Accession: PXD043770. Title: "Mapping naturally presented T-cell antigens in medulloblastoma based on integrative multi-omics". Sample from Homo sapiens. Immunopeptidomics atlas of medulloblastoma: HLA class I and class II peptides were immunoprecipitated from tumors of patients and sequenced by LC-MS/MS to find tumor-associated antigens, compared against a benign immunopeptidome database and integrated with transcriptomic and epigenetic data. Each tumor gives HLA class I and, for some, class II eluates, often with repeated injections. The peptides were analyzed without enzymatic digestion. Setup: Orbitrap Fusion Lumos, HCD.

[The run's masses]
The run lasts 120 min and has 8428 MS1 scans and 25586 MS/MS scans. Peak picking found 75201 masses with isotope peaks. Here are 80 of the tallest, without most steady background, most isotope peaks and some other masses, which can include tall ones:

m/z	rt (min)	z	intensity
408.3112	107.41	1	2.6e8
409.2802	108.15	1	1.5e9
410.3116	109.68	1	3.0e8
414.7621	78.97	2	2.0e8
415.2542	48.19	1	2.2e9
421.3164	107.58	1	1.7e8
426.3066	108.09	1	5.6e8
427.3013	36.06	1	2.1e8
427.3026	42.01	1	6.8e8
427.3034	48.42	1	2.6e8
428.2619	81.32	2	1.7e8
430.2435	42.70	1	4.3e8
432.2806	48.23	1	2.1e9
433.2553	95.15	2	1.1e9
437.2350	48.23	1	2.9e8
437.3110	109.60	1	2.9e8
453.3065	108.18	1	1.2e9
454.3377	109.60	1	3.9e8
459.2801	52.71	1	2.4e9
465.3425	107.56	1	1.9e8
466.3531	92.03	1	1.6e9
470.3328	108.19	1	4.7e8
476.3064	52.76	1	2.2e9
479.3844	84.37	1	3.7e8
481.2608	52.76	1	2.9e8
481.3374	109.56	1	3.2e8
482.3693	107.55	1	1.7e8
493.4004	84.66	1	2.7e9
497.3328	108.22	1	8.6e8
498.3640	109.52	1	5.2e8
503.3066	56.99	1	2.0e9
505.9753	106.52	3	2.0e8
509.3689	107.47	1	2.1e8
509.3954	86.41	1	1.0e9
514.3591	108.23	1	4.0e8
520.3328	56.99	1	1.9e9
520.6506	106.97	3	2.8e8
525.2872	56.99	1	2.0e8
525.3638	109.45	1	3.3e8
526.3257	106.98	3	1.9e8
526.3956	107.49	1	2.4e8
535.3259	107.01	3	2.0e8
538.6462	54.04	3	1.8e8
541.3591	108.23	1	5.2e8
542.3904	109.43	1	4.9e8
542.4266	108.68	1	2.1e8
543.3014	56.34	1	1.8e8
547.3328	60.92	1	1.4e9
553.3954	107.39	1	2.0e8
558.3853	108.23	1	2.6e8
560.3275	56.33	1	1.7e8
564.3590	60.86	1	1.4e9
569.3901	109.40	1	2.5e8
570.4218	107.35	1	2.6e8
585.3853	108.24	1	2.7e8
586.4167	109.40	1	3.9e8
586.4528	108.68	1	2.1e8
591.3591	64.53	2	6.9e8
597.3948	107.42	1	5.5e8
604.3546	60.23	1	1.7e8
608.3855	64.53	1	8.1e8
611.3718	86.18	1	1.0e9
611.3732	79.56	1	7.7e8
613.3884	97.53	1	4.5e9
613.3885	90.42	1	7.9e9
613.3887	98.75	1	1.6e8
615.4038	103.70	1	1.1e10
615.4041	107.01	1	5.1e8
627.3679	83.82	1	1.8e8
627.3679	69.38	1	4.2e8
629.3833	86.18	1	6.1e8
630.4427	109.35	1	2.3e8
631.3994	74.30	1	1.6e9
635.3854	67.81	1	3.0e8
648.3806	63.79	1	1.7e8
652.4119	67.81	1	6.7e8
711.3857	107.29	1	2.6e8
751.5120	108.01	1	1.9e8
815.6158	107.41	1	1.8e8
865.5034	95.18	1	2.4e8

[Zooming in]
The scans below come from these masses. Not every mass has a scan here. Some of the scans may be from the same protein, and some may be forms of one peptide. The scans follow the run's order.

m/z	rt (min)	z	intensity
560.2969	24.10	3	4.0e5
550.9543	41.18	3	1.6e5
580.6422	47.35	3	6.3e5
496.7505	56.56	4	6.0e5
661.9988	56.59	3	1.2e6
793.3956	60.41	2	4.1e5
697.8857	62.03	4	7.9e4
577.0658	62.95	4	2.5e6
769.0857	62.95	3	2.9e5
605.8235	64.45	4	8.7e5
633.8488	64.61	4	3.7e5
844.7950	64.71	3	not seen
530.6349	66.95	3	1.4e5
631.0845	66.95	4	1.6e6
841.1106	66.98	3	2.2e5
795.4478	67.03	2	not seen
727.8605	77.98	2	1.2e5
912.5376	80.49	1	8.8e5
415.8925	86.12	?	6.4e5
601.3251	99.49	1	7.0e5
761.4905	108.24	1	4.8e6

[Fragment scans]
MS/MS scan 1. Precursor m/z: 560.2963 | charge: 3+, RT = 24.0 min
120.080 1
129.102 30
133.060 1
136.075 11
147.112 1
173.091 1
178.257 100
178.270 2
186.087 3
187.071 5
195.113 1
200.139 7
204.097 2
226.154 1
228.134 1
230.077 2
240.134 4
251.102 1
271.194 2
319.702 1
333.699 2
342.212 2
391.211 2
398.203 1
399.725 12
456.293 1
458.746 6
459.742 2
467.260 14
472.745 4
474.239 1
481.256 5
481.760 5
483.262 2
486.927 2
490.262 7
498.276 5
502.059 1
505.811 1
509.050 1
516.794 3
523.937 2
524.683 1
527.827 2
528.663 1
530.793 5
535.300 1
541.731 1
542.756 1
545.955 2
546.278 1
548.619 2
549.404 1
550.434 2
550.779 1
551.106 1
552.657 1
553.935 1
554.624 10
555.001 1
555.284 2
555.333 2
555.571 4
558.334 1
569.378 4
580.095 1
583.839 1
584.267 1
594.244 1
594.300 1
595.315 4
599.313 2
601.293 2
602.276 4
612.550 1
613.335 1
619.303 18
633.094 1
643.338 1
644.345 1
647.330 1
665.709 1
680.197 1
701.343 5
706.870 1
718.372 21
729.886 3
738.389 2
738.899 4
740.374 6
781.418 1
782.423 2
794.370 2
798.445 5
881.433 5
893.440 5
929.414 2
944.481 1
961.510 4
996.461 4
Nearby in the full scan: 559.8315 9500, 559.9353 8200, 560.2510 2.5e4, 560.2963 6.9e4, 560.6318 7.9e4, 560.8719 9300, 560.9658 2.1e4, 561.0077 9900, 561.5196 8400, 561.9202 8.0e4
Rank 1: AKKQINDYVEKGTQG
Conf.: 0.99
Other candidates: none
Source protein: Alpha-1-antitrypsin (SERPINA1, P01009)
What each peak is:
- 204.097: y2
- 490.262: y5
- 619.303: y6
- 718.372: y7
- 881.433: y8
- 996.461: y9
- 740.374: y13^2+
- 200.139: b2
- 456.293: b4
- 569.378: b5
- 342.212: b6^2+
- 798.445: b7
- 399.725: b7^2+
- 961.510: b8
- 481.256: b8^2+
- 530.793: b9^2+
- 595.315: b10^2+
- 738.389: b13^2+
- 186.087: y2-H2O
- 187.071: y2-NH3
- 601.293: y6-H2O
- 602.276: y6-NH3
- 701.343: y7-NH3
- 333.699: b6-NH3^2+
- 781.418: b7-NH3
- 391.211: b7-NH3^2+
- 944.481: b8-NH3
- 472.745: b8-NH3^2+
- 729.886: b13-NH3^2+
- 554.624: parent-NH3^3+
- 136.075: immonium Y
- 481.760: b8^2+ iso1

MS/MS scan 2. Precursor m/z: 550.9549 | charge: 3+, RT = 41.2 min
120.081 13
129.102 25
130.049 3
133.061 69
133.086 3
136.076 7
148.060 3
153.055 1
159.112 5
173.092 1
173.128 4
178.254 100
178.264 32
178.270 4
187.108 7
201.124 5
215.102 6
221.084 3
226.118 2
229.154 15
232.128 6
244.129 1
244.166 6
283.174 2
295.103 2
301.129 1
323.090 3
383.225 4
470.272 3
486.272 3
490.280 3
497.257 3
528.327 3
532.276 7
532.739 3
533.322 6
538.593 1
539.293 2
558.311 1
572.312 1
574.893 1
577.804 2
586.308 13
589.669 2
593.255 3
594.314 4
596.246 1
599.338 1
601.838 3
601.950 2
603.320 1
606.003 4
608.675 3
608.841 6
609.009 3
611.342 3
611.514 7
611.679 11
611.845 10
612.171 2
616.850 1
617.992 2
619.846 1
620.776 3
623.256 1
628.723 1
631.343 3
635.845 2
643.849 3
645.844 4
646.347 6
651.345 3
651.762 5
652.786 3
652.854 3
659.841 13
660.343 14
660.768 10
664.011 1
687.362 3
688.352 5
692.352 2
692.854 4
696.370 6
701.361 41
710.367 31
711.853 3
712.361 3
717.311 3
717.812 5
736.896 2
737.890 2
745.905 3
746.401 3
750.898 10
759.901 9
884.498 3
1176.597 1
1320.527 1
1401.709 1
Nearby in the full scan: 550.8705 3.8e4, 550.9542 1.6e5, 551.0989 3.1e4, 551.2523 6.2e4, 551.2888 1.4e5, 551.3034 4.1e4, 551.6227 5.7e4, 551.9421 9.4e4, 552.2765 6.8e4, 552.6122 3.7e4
Rank 1: DVKKLYHSEAFTVN
Conf.: 0.99
Other candidates: none
Source protein: Alpha-1-antitrypsin (SERPINA1, P01009)
What each peak is:
- 133.061: y1
- 232.128: y2
- 215.102: b2
- 884.498: b7
- 486.272: b8^2+
- 586.308: b10^2+
- 659.841: b11^2+
- 710.367: b12^2+
- 759.901: b13^2+
- 1401.709: b12-H2O
- 701.361: b12-H2O^2+
- 750.898: b13-H2O^2+
- 187.108: a2
- 120.081: immonium F
- 136.076: immonium Y
- 660.343: b11^2+ iso1

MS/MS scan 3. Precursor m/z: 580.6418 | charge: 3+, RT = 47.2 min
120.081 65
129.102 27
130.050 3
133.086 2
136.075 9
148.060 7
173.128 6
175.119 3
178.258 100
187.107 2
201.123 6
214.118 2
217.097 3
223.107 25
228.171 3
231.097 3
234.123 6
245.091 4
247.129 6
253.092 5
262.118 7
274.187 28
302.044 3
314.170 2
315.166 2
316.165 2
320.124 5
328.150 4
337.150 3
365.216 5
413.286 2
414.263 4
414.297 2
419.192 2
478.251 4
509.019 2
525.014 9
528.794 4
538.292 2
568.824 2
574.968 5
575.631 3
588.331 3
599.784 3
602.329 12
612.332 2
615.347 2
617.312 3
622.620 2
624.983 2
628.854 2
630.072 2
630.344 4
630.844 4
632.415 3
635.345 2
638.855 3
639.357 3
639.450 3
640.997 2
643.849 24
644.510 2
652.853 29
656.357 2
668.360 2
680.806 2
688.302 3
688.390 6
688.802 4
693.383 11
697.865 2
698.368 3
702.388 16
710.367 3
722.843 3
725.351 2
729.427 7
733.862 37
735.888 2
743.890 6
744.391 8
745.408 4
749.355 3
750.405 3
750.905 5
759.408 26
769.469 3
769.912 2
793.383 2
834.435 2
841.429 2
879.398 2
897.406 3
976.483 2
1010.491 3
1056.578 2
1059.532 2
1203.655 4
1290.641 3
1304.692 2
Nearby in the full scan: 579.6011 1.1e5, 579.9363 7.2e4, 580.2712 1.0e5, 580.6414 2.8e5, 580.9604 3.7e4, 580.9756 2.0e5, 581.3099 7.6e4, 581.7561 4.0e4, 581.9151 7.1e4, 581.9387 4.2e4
Rank 1: VKKLYHSEAFTVNFG
Conf.: 0.99
Other candidates: none
Source protein: Alpha-1-antitrypsin (SERPINA1, P01009)
What each peak is:
- 223.107: y2
- 337.150: y3
- 228.171: b2
- 632.415: b5
- 769.469: b6
- 1056.578: b9
- 528.794: b9^2+
- 1203.655: b10
- 602.329: b10^2+
- 1304.692: b11
- 652.853: b11^2+
- 702.388: b12^2+
- 759.408: b13^2+
- 320.124: y3-NH3
- 419.192: y4-NH3
- 643.849: b11-H2O^2+
- 693.383: b12-H2O^2+
- 750.405: b13-H2O^2+
- 574.968: parent-NH3^3+
- 315.166: internal TVN
- 120.081: immonium F
- 136.075: immonium Y
- 750.905: b13-H2O^2+ iso1

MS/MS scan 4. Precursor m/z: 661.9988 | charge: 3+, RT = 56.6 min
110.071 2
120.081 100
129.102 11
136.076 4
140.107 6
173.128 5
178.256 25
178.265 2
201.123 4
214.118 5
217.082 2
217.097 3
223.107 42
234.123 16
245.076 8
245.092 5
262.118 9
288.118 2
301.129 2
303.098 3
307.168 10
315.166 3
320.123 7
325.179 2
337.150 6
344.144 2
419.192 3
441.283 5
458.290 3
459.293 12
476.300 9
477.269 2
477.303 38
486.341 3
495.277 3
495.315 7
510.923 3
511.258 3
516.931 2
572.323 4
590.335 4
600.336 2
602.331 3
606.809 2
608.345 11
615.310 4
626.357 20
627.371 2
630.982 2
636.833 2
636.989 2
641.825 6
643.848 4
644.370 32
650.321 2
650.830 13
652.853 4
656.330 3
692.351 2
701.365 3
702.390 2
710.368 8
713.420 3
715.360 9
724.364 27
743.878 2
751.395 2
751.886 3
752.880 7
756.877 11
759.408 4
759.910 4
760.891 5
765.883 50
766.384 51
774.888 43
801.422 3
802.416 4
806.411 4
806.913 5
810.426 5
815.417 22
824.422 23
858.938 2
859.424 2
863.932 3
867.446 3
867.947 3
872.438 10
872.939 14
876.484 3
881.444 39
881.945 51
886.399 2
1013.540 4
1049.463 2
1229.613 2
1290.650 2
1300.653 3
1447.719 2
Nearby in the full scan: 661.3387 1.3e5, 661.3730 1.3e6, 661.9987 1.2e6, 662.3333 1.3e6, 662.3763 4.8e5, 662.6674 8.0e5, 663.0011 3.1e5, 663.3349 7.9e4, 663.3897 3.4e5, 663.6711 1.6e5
Compared with scan 3, this peptide measures about 244.07 Da heavier. Shared peaks include scan 3's y2 and y3. Moved by the same mass, divided by the ion's charge: scan 3's b5 to 876.484 (b7 here), b6 to 1013.540 (b8 here), b9 to 1300.653 (b11 here), b9^2+ to 650.830 (b11^2+ here), b10 to 1447.719 (b12 here).
Rank 1: EDVKKLYHSEAFTVNFG
Conf.: 0.99
Other candidates: none
Source protein: Alpha-1-antitrypsin (SERPINA1, P01009)
What each peak is:
- 223.107: y2
- 337.150: y3
- 756.877: y13^2+
- 245.076: b2
- 344.144: b3
- 600.336: b5
- 713.420: b6
- 876.484: b7
- 1013.540: b8
- 1229.613: b10
- 615.310: b10^2+
- 1300.653: b11
- 650.830: b11^2+
- 1447.719: b12
- 724.364: b12^2+
- 774.888: b13^2+
- 824.422: b14^2+
- 881.444: b15^2+
- 320.123: y3-NH3
- 419.192: y4-NH3
- 641.825: b11-H2O^2+
- 715.360: b12-H2O^2+
- 765.883: b13-H2O^2+
- 815.417: b14-H2O^2+
- 872.438: b15-H2O^2+
- 872.939: b15-NH3^2+
- 217.082: a2
- 173.128: internal TV-CO
- 201.123: internal TV
- 214.118: internal VN
- 234.123: internal NF-CO
- 262.118: internal NF
- 288.118: internal SEA
- 301.129: internal YH
- 315.166: internal TVN
- 110.071: immonium H
- 120.081: immonium F
- 136.076: immonium Y
- 766.384: b13-H2O^2+ iso1
- 881.945: b15^2+ iso1

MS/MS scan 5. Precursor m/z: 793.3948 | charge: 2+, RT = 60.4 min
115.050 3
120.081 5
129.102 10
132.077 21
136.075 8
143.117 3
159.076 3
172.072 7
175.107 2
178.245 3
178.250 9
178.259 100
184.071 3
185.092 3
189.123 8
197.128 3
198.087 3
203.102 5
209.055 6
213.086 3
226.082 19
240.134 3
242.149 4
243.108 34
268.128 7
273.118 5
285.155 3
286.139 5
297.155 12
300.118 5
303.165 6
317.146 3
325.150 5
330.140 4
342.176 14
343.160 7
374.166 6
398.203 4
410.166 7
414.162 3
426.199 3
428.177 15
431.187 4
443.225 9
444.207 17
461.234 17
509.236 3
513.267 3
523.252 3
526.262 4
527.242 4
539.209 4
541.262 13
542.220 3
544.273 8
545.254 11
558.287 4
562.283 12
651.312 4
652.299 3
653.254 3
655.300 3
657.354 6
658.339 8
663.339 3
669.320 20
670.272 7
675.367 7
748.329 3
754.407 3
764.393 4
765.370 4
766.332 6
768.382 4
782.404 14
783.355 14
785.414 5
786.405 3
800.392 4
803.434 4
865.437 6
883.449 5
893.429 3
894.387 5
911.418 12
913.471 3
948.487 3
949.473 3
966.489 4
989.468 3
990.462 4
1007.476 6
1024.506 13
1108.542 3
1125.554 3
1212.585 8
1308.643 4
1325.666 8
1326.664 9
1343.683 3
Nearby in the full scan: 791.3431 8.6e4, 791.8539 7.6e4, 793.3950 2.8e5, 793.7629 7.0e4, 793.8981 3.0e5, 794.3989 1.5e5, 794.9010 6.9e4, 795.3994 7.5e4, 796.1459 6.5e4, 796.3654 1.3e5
Rank 1: NQPDSQLQLTTGNGL
Conf.: 0.99
Other candidates: none
Source protein: Alpha-1-antitrypsin (SERPINA1, P01009)
What each peak is:
- 189.123: y2
- 303.165: y3
- 461.234: y5
- 562.283: y6
- 675.367: y7
- 803.434: y8
- 1343.683: y13
- 243.108: b2
- 542.220: b5
- 670.272: b6
- 783.355: b7
- 911.418: b8
- 1024.506: b9
- 1125.554: b10
- 285.155: y3-H2O
- 286.139: y3-NH3
- 342.176: y4-H2O
- 343.160: y4-NH3
- 443.225: y5-H2O
- 444.207: y5-NH3
- 544.273: y6-H2O
- 545.254: y6-NH3
- 657.354: y7-H2O
- 658.339: y7-NH3
- 785.414: y8-H2O
- 786.405: y8-NH3
- 1325.666: y13-H2O
- 1326.664: y13-NH3
- 226.082: b2-NH3
- 653.254: b6-NH3
- 766.332: b7-NH3
- 894.387: b8-NH3
- 1007.476: b9-NH3
- 273.118: internal TGN
- 300.118: internal PDS
- 330.140: internal TGNG
- 374.166: internal TTGN
- 428.177: internal QPDS
- 541.262: internal PDSQL
- 669.320: internal PDSQLQ

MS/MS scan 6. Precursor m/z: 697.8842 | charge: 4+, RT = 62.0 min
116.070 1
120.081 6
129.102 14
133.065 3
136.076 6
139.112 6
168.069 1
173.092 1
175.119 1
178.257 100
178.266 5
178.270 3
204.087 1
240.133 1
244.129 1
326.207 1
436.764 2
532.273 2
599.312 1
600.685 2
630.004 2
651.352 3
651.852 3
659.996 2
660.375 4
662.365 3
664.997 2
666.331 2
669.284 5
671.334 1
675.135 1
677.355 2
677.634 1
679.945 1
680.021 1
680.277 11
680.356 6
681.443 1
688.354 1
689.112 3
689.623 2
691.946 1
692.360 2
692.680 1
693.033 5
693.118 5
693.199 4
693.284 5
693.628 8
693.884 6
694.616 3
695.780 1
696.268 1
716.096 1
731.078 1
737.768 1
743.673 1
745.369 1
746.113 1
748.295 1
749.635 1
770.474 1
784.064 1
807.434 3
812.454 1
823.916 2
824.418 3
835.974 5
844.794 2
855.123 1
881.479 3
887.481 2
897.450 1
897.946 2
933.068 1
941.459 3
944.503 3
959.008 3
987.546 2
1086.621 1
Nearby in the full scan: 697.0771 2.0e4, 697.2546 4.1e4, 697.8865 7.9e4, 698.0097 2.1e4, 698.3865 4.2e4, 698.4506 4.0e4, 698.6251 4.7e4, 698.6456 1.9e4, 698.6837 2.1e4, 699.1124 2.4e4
Rank 1: KQINDYVEKGTQGKIVDLVKELDR
Conf.: 0.90
Other candidates: none
Source protein: Alpha-1-antitrypsin (SERPINA1, P01009)
What each peak is:
- 175.119: y1
- 532.273: y4
- 660.375: y5
- 436.764: y7^2+
- 987.546: y8
- 1086.621: y9
- 835.974: y15^2+
- 844.794: y22^3+
- 887.481: y23^3+
- 599.312: b5
- 959.008: b17^2+
- 240.133: b2-NH3
- 120.081: b2-H2O^2+
- 693.628: parent-NH3^4+
- 136.076: immonium Y
- 693.884: parent-NH3^4+ iso1

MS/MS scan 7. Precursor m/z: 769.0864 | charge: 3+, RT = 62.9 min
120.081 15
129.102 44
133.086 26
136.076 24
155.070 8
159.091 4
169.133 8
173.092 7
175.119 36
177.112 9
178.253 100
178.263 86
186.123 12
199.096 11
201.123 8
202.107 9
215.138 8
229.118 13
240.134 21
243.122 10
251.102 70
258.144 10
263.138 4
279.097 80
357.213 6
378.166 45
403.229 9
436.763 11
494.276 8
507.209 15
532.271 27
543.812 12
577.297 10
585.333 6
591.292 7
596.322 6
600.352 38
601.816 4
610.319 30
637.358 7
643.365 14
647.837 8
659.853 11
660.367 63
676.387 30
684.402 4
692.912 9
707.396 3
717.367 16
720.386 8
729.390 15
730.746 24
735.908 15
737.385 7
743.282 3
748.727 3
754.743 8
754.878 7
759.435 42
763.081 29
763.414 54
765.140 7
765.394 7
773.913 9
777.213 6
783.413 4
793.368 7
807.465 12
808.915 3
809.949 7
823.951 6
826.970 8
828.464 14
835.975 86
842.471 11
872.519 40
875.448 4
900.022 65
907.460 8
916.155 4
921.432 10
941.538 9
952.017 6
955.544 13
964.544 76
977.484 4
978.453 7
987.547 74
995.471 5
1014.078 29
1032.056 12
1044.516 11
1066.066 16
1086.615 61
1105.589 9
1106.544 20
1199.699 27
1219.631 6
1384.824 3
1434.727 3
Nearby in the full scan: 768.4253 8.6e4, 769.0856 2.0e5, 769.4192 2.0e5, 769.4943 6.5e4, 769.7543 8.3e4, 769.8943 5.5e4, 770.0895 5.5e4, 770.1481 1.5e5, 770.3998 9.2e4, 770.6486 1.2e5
Relative to scan 6, this peptide measures about 483.27 Da lighter. Recurring here: that scan's y1, y4, y5, y7^2+, y8, y9 and y15^2+. Moved by the same mass, divided by the ion's charge: scan 6's b17^2+ to 717.367 (b13^2+ here).
Rank 1: DYVEKGTQGKIVDLVKELDR
Conf.: 0.99
Other candidates: none
Source protein: Alpha-1-antitrypsin (SERPINA1, P01009)
What each peak is:
- 175.119: y1
- 403.229: y3
- 532.271: y4
- 660.367: y5
- 759.435: y6
- 872.519: y7
- 436.763: y7^2+
- 987.547: y8
- 494.276: y8^2+
- 1086.615: y9
- 543.812: y9^2+
- 1199.699: y10
- 600.352: y10^2+
- 1384.824: y12
- 692.912: y12^2+
- 807.465: y14^2+
- 835.975: y15^2+
- 900.022: y16^2+
- 964.544: y17^2+
- 643.365: y17^3+
- 1014.078: y18^2+
- 676.387: y18^3+
- 730.746: y19^3+
- 279.097: b2
- 378.166: b3
- 507.209: b4
- 793.368: b7
- 921.432: b8
- 978.453: b9
- 1106.544: b10
- 1219.631: b11
- 610.319: b11^2+
- 659.853: b12^2+
- 717.367: b13^2+
- 773.913: b14^2+
- 952.017: b17^2+
- 1066.066: b19^2+
- 684.402: y12-NH3^2+
- 826.970: y15-H2O^2+
- 955.544: y17-H2O^2+
- 765.394: b14-NH3^2+
- 251.102: a2
- 763.081: parent-H2O^3+
- 763.414: parent-NH3^3+
- 186.123: internal KG
- 201.123: internal VE-CO
- 229.118: internal VE
- 240.134: internal EK-H2O
- 258.144: internal EK
- 263.138: internal YV
- 357.213: internal VEK
- 136.076: immonium Y

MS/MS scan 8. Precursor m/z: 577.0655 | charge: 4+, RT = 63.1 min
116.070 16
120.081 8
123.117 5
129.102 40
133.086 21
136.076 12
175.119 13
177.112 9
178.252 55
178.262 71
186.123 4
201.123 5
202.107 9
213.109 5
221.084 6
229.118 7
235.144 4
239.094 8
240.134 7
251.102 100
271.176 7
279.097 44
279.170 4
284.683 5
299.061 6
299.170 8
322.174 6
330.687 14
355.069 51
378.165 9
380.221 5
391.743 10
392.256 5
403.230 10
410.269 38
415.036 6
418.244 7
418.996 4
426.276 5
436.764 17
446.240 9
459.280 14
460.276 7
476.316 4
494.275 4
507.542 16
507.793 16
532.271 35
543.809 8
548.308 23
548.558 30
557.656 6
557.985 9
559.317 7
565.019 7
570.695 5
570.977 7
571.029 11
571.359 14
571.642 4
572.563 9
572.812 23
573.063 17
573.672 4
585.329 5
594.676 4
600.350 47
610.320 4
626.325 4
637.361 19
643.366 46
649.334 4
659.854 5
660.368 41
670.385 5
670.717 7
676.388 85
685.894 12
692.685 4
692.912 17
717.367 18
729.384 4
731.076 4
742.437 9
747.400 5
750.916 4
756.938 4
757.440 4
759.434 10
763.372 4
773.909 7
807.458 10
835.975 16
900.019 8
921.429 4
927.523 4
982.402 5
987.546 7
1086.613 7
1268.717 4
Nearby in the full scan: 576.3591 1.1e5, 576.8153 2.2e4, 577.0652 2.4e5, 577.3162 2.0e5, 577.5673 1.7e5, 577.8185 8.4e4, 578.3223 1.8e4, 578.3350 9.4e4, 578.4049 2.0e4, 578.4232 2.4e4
Same neutral mass as scan 7, in a different charge state and at about the same time. The peaks in common include scan 7's y9^2+, y10^2+, y12^2+, y14^2+, y15^2+, y16^2+, y17^3+ and y18^3+.
Rank 1: DYVEKGTQGKIVDLVKELDR
Conf.: 0.99
Other candidates: none
Source protein: Alpha-1-antitrypsin (SERPINA1, P01009)
What each peak is:
- 175.119: y1
- 403.230: y3
- 532.271: y4
- 660.368: y5
- 330.687: y5^2+
- 759.434: y6
- 380.221: y6^2+
- 436.764: y7^2+
- 987.546: y8
- 494.275: y8^2+
- 1086.613: y9
- 543.809: y9^2+
- 600.350: y10^2+
- 692.912: y12^2+
- 756.938: y13^2+
- 807.458: y14^2+
- 835.975: y15^2+
- 557.656: y15^3+
- 900.019: y16^2+
- 643.366: y17^3+
- 676.388: y18^3+
- 507.542: y18^4+
- 548.308: y19^4+
- 279.097: b2
- 378.165: b3
- 921.429: b8
- 610.320: b11^2+
- 659.854: b12^2+
- 717.367: b13^2+
- 773.909: b14^2+
- 322.174: y5-NH3^2+
- 251.102: a2
- 572.563: parent-H2O^4+
- 572.812: parent-NH3^4+
- 186.123: internal KG
- 201.123: internal VE-CO
- 229.118: internal VE
- 136.076: immonium Y
- 507.793: y18^4+ iso1
- 548.558: y19^4+ iso1
- 557.985: y15^3+ iso1
- 573.063: parent-NH3^4+ iso1
- 757.440: y13^2+ iso1

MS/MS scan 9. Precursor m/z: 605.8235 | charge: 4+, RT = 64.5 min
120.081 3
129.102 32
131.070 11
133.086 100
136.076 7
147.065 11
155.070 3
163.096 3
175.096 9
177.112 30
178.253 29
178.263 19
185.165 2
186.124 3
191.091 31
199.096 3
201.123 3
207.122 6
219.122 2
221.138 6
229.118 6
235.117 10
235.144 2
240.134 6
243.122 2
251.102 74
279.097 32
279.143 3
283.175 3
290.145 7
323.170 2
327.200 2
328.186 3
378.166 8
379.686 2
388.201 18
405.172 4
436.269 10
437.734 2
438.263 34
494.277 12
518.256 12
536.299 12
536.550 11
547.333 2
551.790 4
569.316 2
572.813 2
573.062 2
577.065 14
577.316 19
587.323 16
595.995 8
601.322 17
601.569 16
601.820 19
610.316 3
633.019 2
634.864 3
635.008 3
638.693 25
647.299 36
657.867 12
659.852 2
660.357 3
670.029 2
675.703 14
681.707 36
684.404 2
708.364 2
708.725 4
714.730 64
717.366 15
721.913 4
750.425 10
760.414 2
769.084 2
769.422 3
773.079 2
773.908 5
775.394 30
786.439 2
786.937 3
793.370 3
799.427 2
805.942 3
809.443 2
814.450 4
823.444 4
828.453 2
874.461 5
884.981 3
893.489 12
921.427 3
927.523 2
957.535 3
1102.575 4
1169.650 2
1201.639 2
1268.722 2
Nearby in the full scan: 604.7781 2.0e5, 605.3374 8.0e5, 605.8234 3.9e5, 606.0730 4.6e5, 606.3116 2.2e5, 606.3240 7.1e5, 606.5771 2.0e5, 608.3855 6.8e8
Relative to scan 7, the neutral mass is about 115.03 Da heavier. The peaks in common include that scan's b2, b3, b7, b8, b11^2+, b12^2+, b13^2+ and b14^2+. Moved by the same mass: scan 7's y1 to 290.145 (y2 here), y3 to 518.256 (y4 here), y4 to 647.299 (y5 here), y5 to 775.394 (y6 here), y6 to 874.461 (y7 here).
Rank 1: DYVEKGTQGKIVDLVKELDRD
Conf.: 0.99
Other candidates: none
Source protein: Alpha-1-antitrypsin (SERPINA1, P01009)
What each peak is:
- 290.145: y2
- 405.172: y3
- 518.256: y4
- 647.299: y5
- 775.394: y6
- 388.201: y6^2+
- 874.461: y7
- 437.734: y7^2+
- 494.277: y8^2+
- 1102.575: y9
- 551.790: y9^2+
- 1201.639: y10
- 601.322: y10^2+
- 657.867: y11^2+
- 721.913: y12^2+
- 750.425: y13^2+
- 814.450: y14^2+
- 893.489: y16^2+
- 595.995: y16^3+
- 957.535: y17^2+
- 638.693: y17^3+
- 681.707: y18^3+
- 714.730: y19^3+
- 536.299: y19^4+
- 769.084: y20^3+
- 577.065: y20^4+
- 279.097: b2
- 378.166: b3
- 793.370: b7
- 921.427: b8
- 610.316: b11^2+
- 659.852: b12^2+
- 717.366: b13^2+
- 773.908: b14^2+
- 823.444: b15^2+
- 635.008: b17^3+
- 379.686: y6-NH3^2+
- 805.942: y14-NH3^2+
- 884.981: y16-NH3^2+
- 708.364: b13-H2O^2+
- 251.102: a2
- 601.569: parent-NH3^4+
- 186.124: internal KG
- 201.123: internal VE-CO
- 229.118: internal VE
- 328.186: internal IVD
- 136.076: immonium Y
- 536.550: y19^4+ iso1
- 577.316: y20^4+ iso1
- 601.820: parent-NH3^4+ iso1
- 660.357: b12^2+ iso1
- 769.422: y20^3+ iso1

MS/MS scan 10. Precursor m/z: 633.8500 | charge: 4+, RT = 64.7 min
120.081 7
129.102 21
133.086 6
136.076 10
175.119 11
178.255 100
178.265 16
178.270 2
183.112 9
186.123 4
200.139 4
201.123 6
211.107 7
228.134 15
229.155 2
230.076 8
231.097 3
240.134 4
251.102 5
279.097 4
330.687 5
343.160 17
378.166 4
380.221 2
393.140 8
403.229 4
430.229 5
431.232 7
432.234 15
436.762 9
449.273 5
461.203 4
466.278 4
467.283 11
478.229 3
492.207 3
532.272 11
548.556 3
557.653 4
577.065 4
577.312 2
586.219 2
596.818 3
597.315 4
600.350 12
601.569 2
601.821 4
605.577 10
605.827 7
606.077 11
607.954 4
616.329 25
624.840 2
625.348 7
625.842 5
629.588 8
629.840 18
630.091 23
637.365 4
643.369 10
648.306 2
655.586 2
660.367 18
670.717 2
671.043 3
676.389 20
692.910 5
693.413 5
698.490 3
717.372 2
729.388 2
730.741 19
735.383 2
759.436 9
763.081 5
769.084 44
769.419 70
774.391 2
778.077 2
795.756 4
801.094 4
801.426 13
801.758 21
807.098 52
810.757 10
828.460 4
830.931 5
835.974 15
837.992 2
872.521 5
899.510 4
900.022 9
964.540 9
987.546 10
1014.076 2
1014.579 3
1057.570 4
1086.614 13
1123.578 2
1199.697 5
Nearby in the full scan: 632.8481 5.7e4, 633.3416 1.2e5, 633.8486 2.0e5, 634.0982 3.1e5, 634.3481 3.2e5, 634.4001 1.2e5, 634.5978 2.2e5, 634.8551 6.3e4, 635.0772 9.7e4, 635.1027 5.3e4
Against scan 7, this peptide measures about 227.13 Da heavier. Recurring here: that scan's y12^2+, y15^2+, y16^2+, y17^2+, y17^3+, y18^2+, y18^3+ and y19^3+. Shifted by that mass, divided by the ion's charge: scan 7's b13^2+ to 830.931 (b15^2+ here).
Rank 1: INDYVEKGTQGKIVDLVKELDR
Conf.: 0.99
Other candidates: none
Source protein: Alpha-1-antitrypsin (SERPINA1, P01009)
What each peak is:
- 175.119: y1
- 403.229: y3
- 532.272: y4
- 660.367: y5
- 330.687: y5^2+
- 759.436: y6
- 380.221: y6^2+
- 872.521: y7
- 436.762: y7^2+
- 987.546: y8
- 1086.614: y9
- 1199.697: y10
- 600.350: y10^2+
- 692.910: y12^2+
- 835.974: y15^2+
- 557.653: y15^3+
- 900.022: y16^2+
- 964.540: y17^2+
- 643.369: y17^3+
- 1014.076: y18^2+
- 676.389: y18^3+
- 730.741: y19^3+
- 769.084: y20^3+
- 577.065: y20^4+
- 807.098: y21^3+
- 605.577: y21^4+
- 228.134: b2
- 343.160: b3
- 830.931: b15^2+
- 211.107: b2-NH3
- 200.139: a2
- 629.588: parent-NH3^4+
- 378.166: internal DYV
- 393.140: internal NDY
- 492.207: internal NDYV
- 136.076: immonium Y
- 577.312: y20^4+ iso1
- 605.827: y21^4+ iso1
- 606.077: y21^4+ iso2
- 629.840: parent-NH3^4+ iso1
- 630.091: parent-NH3^4+ iso2
- 693.413: y12^2+ iso1
- 769.419: y20^3+ iso1
- 1014.579: y18^2+ iso1

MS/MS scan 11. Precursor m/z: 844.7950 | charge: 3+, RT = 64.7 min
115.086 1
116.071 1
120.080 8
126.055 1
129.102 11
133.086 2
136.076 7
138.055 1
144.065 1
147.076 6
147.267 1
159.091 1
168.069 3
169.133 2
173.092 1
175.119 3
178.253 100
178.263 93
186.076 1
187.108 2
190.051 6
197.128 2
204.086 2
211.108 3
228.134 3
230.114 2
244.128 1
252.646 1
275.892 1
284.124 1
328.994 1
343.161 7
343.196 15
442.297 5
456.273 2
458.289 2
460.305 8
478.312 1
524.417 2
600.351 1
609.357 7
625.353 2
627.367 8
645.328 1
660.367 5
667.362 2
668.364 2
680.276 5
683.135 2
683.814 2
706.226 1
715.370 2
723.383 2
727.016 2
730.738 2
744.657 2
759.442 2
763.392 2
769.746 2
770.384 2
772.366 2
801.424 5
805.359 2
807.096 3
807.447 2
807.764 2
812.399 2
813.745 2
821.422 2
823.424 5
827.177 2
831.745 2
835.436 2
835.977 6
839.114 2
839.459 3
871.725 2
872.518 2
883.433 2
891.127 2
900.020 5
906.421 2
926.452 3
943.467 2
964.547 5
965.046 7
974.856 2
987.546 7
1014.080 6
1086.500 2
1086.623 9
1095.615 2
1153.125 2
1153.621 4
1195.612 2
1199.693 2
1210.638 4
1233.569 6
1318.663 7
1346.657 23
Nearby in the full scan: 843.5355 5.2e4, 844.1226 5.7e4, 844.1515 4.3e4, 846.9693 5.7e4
The same neutral mass as scan 10, at another charge and at about the same time. Shared peaks include that scan's y10, y10^2+, y15^2+, y16^2+, y17^2+, y18^2+, y19^3+ and y21^3+.
Rank 1: INDYVEKGTQGKIVDLVKELDR
Conf.: 0.99
Other candidates: none
Source protein: Alpha-1-antitrypsin (SERPINA1, P01009)
What each peak is:
- 175.119: y1
- 660.367: y5
- 759.442: y6
- 872.518: y7
- 987.546: y8
- 1086.623: y9
- 1199.693: y10
- 600.351: y10^2+
- 835.977: y15^2+
- 900.020: y16^2+
- 964.547: y17^2+
- 1014.080: y18^2+
- 1095.615: y19^2+
- 730.738: y19^3+
- 1153.125: y20^2+
- 807.096: y21^3+
- 228.134: b2
- 343.161: b3
- 211.108: b2-NH3
- 715.370: b13-NH3^2+
- 839.114: parent-NH3^3+
- 136.076: immonium Y
- 965.046: y17^2+ iso1
- 1153.621: y20^2+ iso1

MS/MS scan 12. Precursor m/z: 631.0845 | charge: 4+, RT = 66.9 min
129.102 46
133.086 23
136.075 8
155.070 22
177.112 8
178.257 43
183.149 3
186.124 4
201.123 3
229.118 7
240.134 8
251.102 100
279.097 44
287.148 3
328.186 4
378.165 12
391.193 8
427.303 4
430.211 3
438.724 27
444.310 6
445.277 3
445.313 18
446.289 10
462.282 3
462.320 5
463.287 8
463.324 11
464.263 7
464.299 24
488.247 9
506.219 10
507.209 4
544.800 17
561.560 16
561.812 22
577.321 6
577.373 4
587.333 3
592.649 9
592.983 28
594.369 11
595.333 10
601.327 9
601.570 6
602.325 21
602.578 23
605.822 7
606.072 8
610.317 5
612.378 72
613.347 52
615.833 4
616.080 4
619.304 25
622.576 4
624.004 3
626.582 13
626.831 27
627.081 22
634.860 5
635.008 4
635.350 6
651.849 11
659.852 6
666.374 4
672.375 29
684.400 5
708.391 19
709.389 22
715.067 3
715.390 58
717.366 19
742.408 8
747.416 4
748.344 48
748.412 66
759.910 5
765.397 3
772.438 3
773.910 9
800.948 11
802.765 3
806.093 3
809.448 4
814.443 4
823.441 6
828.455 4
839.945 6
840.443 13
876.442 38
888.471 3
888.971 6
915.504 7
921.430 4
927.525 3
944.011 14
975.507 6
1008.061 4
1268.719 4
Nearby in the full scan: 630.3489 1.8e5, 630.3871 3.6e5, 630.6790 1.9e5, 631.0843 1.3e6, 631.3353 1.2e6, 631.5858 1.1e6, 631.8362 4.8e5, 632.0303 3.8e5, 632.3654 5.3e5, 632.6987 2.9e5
Relative to scan 9, this peptide measures about 101.04 Da heavier. The peaks in common include scan 9's b3, b8, b11^2+, b12^2+, b13^2+, b14^2+, b15^2+ and b17^3+. Shifted by that mass: that scan's y2 to 391.193 (y3 here), y3 to 506.219 (y4 here), y4 to 619.304 (y5 here), y5 to 748.344 (y6 here), y6 to 876.442 (y7 here).
Rank 1: DYVEKGTQGKIVDLVKELDRDT
Conf.: 0.99
Other candidates: none
Source protein: Alpha-1-antitrypsin (SERPINA1, P01009)
What each peak is:
- 391.193: y3
- 506.219: y4
- 619.304: y5
- 748.344: y6
- 876.442: y7
- 438.724: y7^2+
- 975.507: y8
- 544.800: y9^2+
- 651.849: y11^2+
- 708.391: y12^2+
- 772.438: y13^2+
- 800.948: y14^2+
- 915.504: y16^2+
- 944.011: y17^2+
- 1008.061: y18^2+
- 672.375: y18^3+
- 715.390: y19^3+
- 748.412: y20^3+
- 561.560: y20^4+
- 802.765: y21^3+
- 602.325: y21^4+
- 279.097: b2
- 378.165: b3
- 507.209: b4
- 921.430: b8
- 610.317: b11^2+
- 659.852: b12^2+
- 717.366: b13^2+
- 773.910: b14^2+
- 823.441: b15^2+
- 635.008: b17^3+
- 430.211: y7-NH3^2+
- 765.397: b14-NH3^2+
- 814.443: b15-H2O^2+
- 251.102: a2
- 626.582: parent-H2O^4+
- 626.831: parent-NH3^4+
- 186.124: internal KG
- 201.123: internal VE-CO
- 229.118: internal VE
- 328.186: internal IVD
- 136.075: immonium Y
- 561.812: y20^4+ iso1
- 602.578: y21^4+ iso1
- 627.081: parent-NH3^4+ iso1

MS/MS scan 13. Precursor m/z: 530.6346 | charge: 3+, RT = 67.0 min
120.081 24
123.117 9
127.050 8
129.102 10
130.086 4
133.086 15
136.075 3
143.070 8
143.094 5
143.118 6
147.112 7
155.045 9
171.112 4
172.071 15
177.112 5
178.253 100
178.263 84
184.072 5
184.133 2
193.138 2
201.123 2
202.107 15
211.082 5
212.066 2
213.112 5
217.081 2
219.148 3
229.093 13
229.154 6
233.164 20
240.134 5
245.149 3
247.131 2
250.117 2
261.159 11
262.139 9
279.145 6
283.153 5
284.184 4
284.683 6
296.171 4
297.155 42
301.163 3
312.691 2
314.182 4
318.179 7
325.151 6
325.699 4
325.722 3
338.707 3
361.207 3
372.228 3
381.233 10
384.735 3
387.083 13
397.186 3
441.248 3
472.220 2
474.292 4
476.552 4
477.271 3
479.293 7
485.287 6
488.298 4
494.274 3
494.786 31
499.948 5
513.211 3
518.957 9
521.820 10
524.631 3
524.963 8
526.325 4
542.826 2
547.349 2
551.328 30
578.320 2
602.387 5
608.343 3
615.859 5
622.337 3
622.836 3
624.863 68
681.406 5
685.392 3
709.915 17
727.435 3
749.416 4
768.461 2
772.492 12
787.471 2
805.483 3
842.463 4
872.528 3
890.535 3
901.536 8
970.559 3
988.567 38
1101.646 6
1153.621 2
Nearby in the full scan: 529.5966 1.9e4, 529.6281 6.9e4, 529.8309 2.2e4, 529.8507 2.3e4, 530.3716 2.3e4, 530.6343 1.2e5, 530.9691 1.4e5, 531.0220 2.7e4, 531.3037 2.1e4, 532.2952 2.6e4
Rank 1: GNGLFLSEGLKLVDK
Conf.: 0.99
Other candidates: none
Source protein: Alpha-1-antitrypsin (SERPINA1, P01009)
What each peak is:
- 147.112: y1
- 262.139: y2
- 361.207: y3
- 474.292: y4
- 602.387: y5
- 772.492: y7
- 901.536: y8
- 988.567: y9
- 494.786: y9^2+
- 1101.646: y10
- 551.328: y10^2+
- 624.863: y11^2+
- 681.406: y12^2+
- 709.915: y13^2+
- 172.071: b2
- 229.093: b3
- 129.102: y1-H2O
- 130.086: y1-NH3
- 970.559: y9-H2O
- 615.859: y11-H2O^2+
- 155.045: b2-NH3
- 211.082: b3-H2O
- 212.066: b3-NH3
- 325.151: b4-NH3
- 472.220: b5-NH3
- 524.631: parent-H2O^3+
- 524.963: parent-NH3^3+
- 318.179: internal GLF
- 120.081: immonium F

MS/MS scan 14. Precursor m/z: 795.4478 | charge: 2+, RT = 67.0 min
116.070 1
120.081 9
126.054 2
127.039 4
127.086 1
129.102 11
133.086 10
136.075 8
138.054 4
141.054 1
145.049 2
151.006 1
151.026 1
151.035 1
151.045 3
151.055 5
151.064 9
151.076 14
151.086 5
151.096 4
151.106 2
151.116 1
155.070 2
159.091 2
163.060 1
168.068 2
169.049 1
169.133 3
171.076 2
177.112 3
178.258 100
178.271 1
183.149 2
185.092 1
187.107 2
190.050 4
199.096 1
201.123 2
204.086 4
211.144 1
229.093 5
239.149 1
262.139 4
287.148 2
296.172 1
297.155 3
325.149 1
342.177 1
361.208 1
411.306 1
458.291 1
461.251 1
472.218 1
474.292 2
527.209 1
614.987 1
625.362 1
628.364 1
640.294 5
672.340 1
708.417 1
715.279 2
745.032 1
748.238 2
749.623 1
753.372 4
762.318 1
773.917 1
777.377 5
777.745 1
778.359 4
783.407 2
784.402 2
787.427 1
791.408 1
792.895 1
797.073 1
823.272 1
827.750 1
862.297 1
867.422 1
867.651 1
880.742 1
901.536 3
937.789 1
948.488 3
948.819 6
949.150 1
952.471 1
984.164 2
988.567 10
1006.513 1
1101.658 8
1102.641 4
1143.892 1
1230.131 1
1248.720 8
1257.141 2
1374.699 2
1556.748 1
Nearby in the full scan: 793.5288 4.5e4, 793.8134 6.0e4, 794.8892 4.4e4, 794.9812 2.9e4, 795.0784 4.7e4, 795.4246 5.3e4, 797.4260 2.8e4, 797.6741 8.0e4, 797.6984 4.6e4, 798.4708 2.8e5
Same neutral mass as scan 13, at another charge and at about the same time. Shared peaks include that scan's b3, y2, y3, y4, y8, y9 and y10.
Rank 1: GNGLFLSEGLKLVDK
Conf.: 0.90
Other candidates: none
Source protein: Alpha-1-antitrypsin (SERPINA1, P01009)
What each peak is:
- 262.139: y2
- 361.208: y3
- 474.292: y4
- 901.536: y8
- 988.567: y9
- 1101.658: y10
- 1248.720: y11
- 229.093: b3
- 342.177: b4
- 129.102: y1-H2O
- 325.149: b4-NH3
- 472.218: b5-NH3
- 672.340: b7-NH3
- 120.081: immonium F

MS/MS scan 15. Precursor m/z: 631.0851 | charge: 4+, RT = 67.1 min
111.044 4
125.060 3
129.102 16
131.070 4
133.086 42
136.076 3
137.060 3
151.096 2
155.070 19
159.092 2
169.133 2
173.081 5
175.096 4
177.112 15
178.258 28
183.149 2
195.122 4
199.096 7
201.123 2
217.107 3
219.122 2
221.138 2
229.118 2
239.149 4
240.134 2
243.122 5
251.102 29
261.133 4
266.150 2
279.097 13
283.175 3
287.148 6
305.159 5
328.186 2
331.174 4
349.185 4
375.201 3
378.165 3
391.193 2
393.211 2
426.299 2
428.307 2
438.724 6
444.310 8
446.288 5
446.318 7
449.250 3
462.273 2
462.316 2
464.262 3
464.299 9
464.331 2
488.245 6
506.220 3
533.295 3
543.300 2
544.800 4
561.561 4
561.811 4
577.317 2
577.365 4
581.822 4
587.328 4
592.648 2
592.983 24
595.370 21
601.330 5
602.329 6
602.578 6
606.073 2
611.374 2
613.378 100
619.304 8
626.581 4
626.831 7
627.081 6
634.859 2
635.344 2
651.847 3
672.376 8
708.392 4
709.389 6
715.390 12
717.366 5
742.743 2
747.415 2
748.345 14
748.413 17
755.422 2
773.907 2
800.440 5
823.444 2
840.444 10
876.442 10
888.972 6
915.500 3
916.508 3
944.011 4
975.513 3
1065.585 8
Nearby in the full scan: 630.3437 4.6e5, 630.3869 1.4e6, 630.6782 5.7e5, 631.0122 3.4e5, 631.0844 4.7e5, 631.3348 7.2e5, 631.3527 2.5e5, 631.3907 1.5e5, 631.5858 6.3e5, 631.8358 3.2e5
Same precursor as scan 12 and at about the same time. The peaks in common include that scan's y12^2+, y16^2+, y17^2+, y18^3+, y19^3+, y20^3+, y20^4+ and y21^4+.
Rank 1: DYVEKGTQGKIVDLVKELDRDT
Conf.: 0.99
Other candidates: none
Source protein: Alpha-1-antitrypsin (SERPINA1, P01009)
What each peak is:
- 391.193: y3
- 506.220: y4
- 619.304: y5
- 748.345: y6
- 876.442: y7
- 438.724: y7^2+
- 975.513: y8
- 544.800: y9^2+
- 651.847: y11^2+
- 708.392: y12^2+
- 915.500: y16^2+
- 944.011: y17^2+
- 672.376: y18^3+
- 715.390: y19^3+
- 748.413: y20^3+
- 561.561: y20^4+
- 602.329: y21^4+
- 279.097: b2
- 378.165: b3
- 717.366: b13^2+
- 773.907: b14^2+
- 823.444: b15^2+
- 251.102: a2
- 626.581: parent-H2O^4+
- 626.831: parent-NH3^4+
- 328.186: internal IVD
- 136.076: immonium Y
- 561.811: y20^4+ iso1
- 602.578: y21^4+ iso1
- 627.081: parent-NH3^4+ iso1

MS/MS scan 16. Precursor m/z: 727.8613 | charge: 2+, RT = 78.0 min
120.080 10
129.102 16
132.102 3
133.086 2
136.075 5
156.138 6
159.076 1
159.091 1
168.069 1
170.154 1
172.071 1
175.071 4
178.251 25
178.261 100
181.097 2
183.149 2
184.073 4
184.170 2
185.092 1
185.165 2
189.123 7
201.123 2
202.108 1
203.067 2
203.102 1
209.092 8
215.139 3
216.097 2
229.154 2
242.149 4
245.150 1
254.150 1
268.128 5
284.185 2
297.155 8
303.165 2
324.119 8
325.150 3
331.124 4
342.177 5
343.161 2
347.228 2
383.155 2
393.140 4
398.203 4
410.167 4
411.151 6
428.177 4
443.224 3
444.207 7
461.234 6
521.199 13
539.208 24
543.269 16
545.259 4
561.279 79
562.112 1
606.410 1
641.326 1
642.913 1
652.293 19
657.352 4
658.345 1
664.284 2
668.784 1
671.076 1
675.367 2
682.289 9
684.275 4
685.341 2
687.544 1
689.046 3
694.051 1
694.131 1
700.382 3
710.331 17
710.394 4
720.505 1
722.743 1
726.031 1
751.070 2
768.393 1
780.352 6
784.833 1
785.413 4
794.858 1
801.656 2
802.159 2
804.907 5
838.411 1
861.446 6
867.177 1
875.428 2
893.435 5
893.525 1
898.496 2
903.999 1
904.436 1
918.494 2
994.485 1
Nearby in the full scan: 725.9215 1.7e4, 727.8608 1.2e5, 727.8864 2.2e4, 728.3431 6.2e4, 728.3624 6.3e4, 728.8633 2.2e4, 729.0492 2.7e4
Compared with scan 5, this peptide measures about 131.07 Da lighter. The peaks in common include scan 5's y2, y3, y5 and y7. Moved by the same mass: that scan's b5 to 411.151 (b4 here), b6 to 539.208 (b5 here), b7 to 652.293 (b6 here), b8 to 780.352 (b7 here), b9 to 893.435 (b8 here).
Rank 1: (pyro)-QPDSQLQLTTGNGL
Conf.: 0.99
Other candidates: none
Source protein: Alpha-1-antitrypsin (SERPINA1, P01009)
What each peak is:
- 132.102: y1
- 189.123: y2
- 303.165: y3
- 461.234: y5
- 675.367: y7
- 209.092: b2
- 324.119: b3
- 411.151: b4
- 539.208: b5
- 652.293: b6
- 780.352: b7
- 893.435: b8
- 994.485: b9
- 342.177: y4-H2O
- 343.161: y4-NH3
- 443.224: y5-H2O
- 444.207: y5-NH3
- 545.259: y6-NH3
- 657.352: y7-H2O
- 658.345: y7-NH3
- 785.413: y8-H2O
- 898.496: y9-H2O
- 393.140: b4-H2O
- 521.199: b5-H2O
- 875.428: b8-H2O
- 181.097: a2
- 383.155: a4
- 331.124: internal DSQ
- 428.177: internal PDSQ

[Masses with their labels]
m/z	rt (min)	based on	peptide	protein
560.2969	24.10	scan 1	AKKQINDYVEKGTQG	SERPINA1
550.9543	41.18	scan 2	DVKKLYHSEAFTVN	SERPINA1
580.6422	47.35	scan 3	VKKLYHSEAFTVNFG	SERPINA1
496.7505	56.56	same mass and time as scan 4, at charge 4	EDVKKLYHSEAFTVNFG	SERPINA1
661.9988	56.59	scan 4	EDVKKLYHSEAFTVNFG	SERPINA1
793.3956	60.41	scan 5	NQPDSQLQLTTGNGL	SERPINA1
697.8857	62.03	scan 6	KQINDYVEKGTQGKIVDLVKELDR	SERPINA1
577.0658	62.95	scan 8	DYVEKGTQGKIVDLVKELDR	SERPINA1
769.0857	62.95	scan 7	DYVEKGTQGKIVDLVKELDR	SERPINA1
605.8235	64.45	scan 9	DYVEKGTQGKIVDLVKELDRD	SERPINA1
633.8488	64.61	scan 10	INDYVEKGTQGKIVDLVKELDR	SERPINA1
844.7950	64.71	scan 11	INDYVEKGTQGKIVDLVKELDR	SERPINA1
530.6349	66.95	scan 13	GNGLFLSEGLKLVDK	SERPINA1
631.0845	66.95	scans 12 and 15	DYVEKGTQGKIVDLVKELDRDT	SERPINA1
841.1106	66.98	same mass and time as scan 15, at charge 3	DYVEKGTQGKIVDLVKELDRDT	SERPINA1
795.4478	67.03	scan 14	GNGLFLSEGLKLVDK	SERPINA1
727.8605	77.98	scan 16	(pyro)-QPDSQLQLTTGNGL	SERPINA1
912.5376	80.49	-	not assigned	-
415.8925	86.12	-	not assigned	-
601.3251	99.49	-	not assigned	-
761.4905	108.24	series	likely an ethoxylated polymer, one of a series with steps of C2H4O	-

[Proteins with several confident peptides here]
- Scans 1, 2, 3, 4, 5, 6, 7, 8, 9, 10, 11, 12, 13, 14, 15 and 16: 12 peptides of Alpha-1-antitrypsin (SERPINA1, P01009). These scans cover residues 128-153, 156-172 and 177-204 of its 418 residues.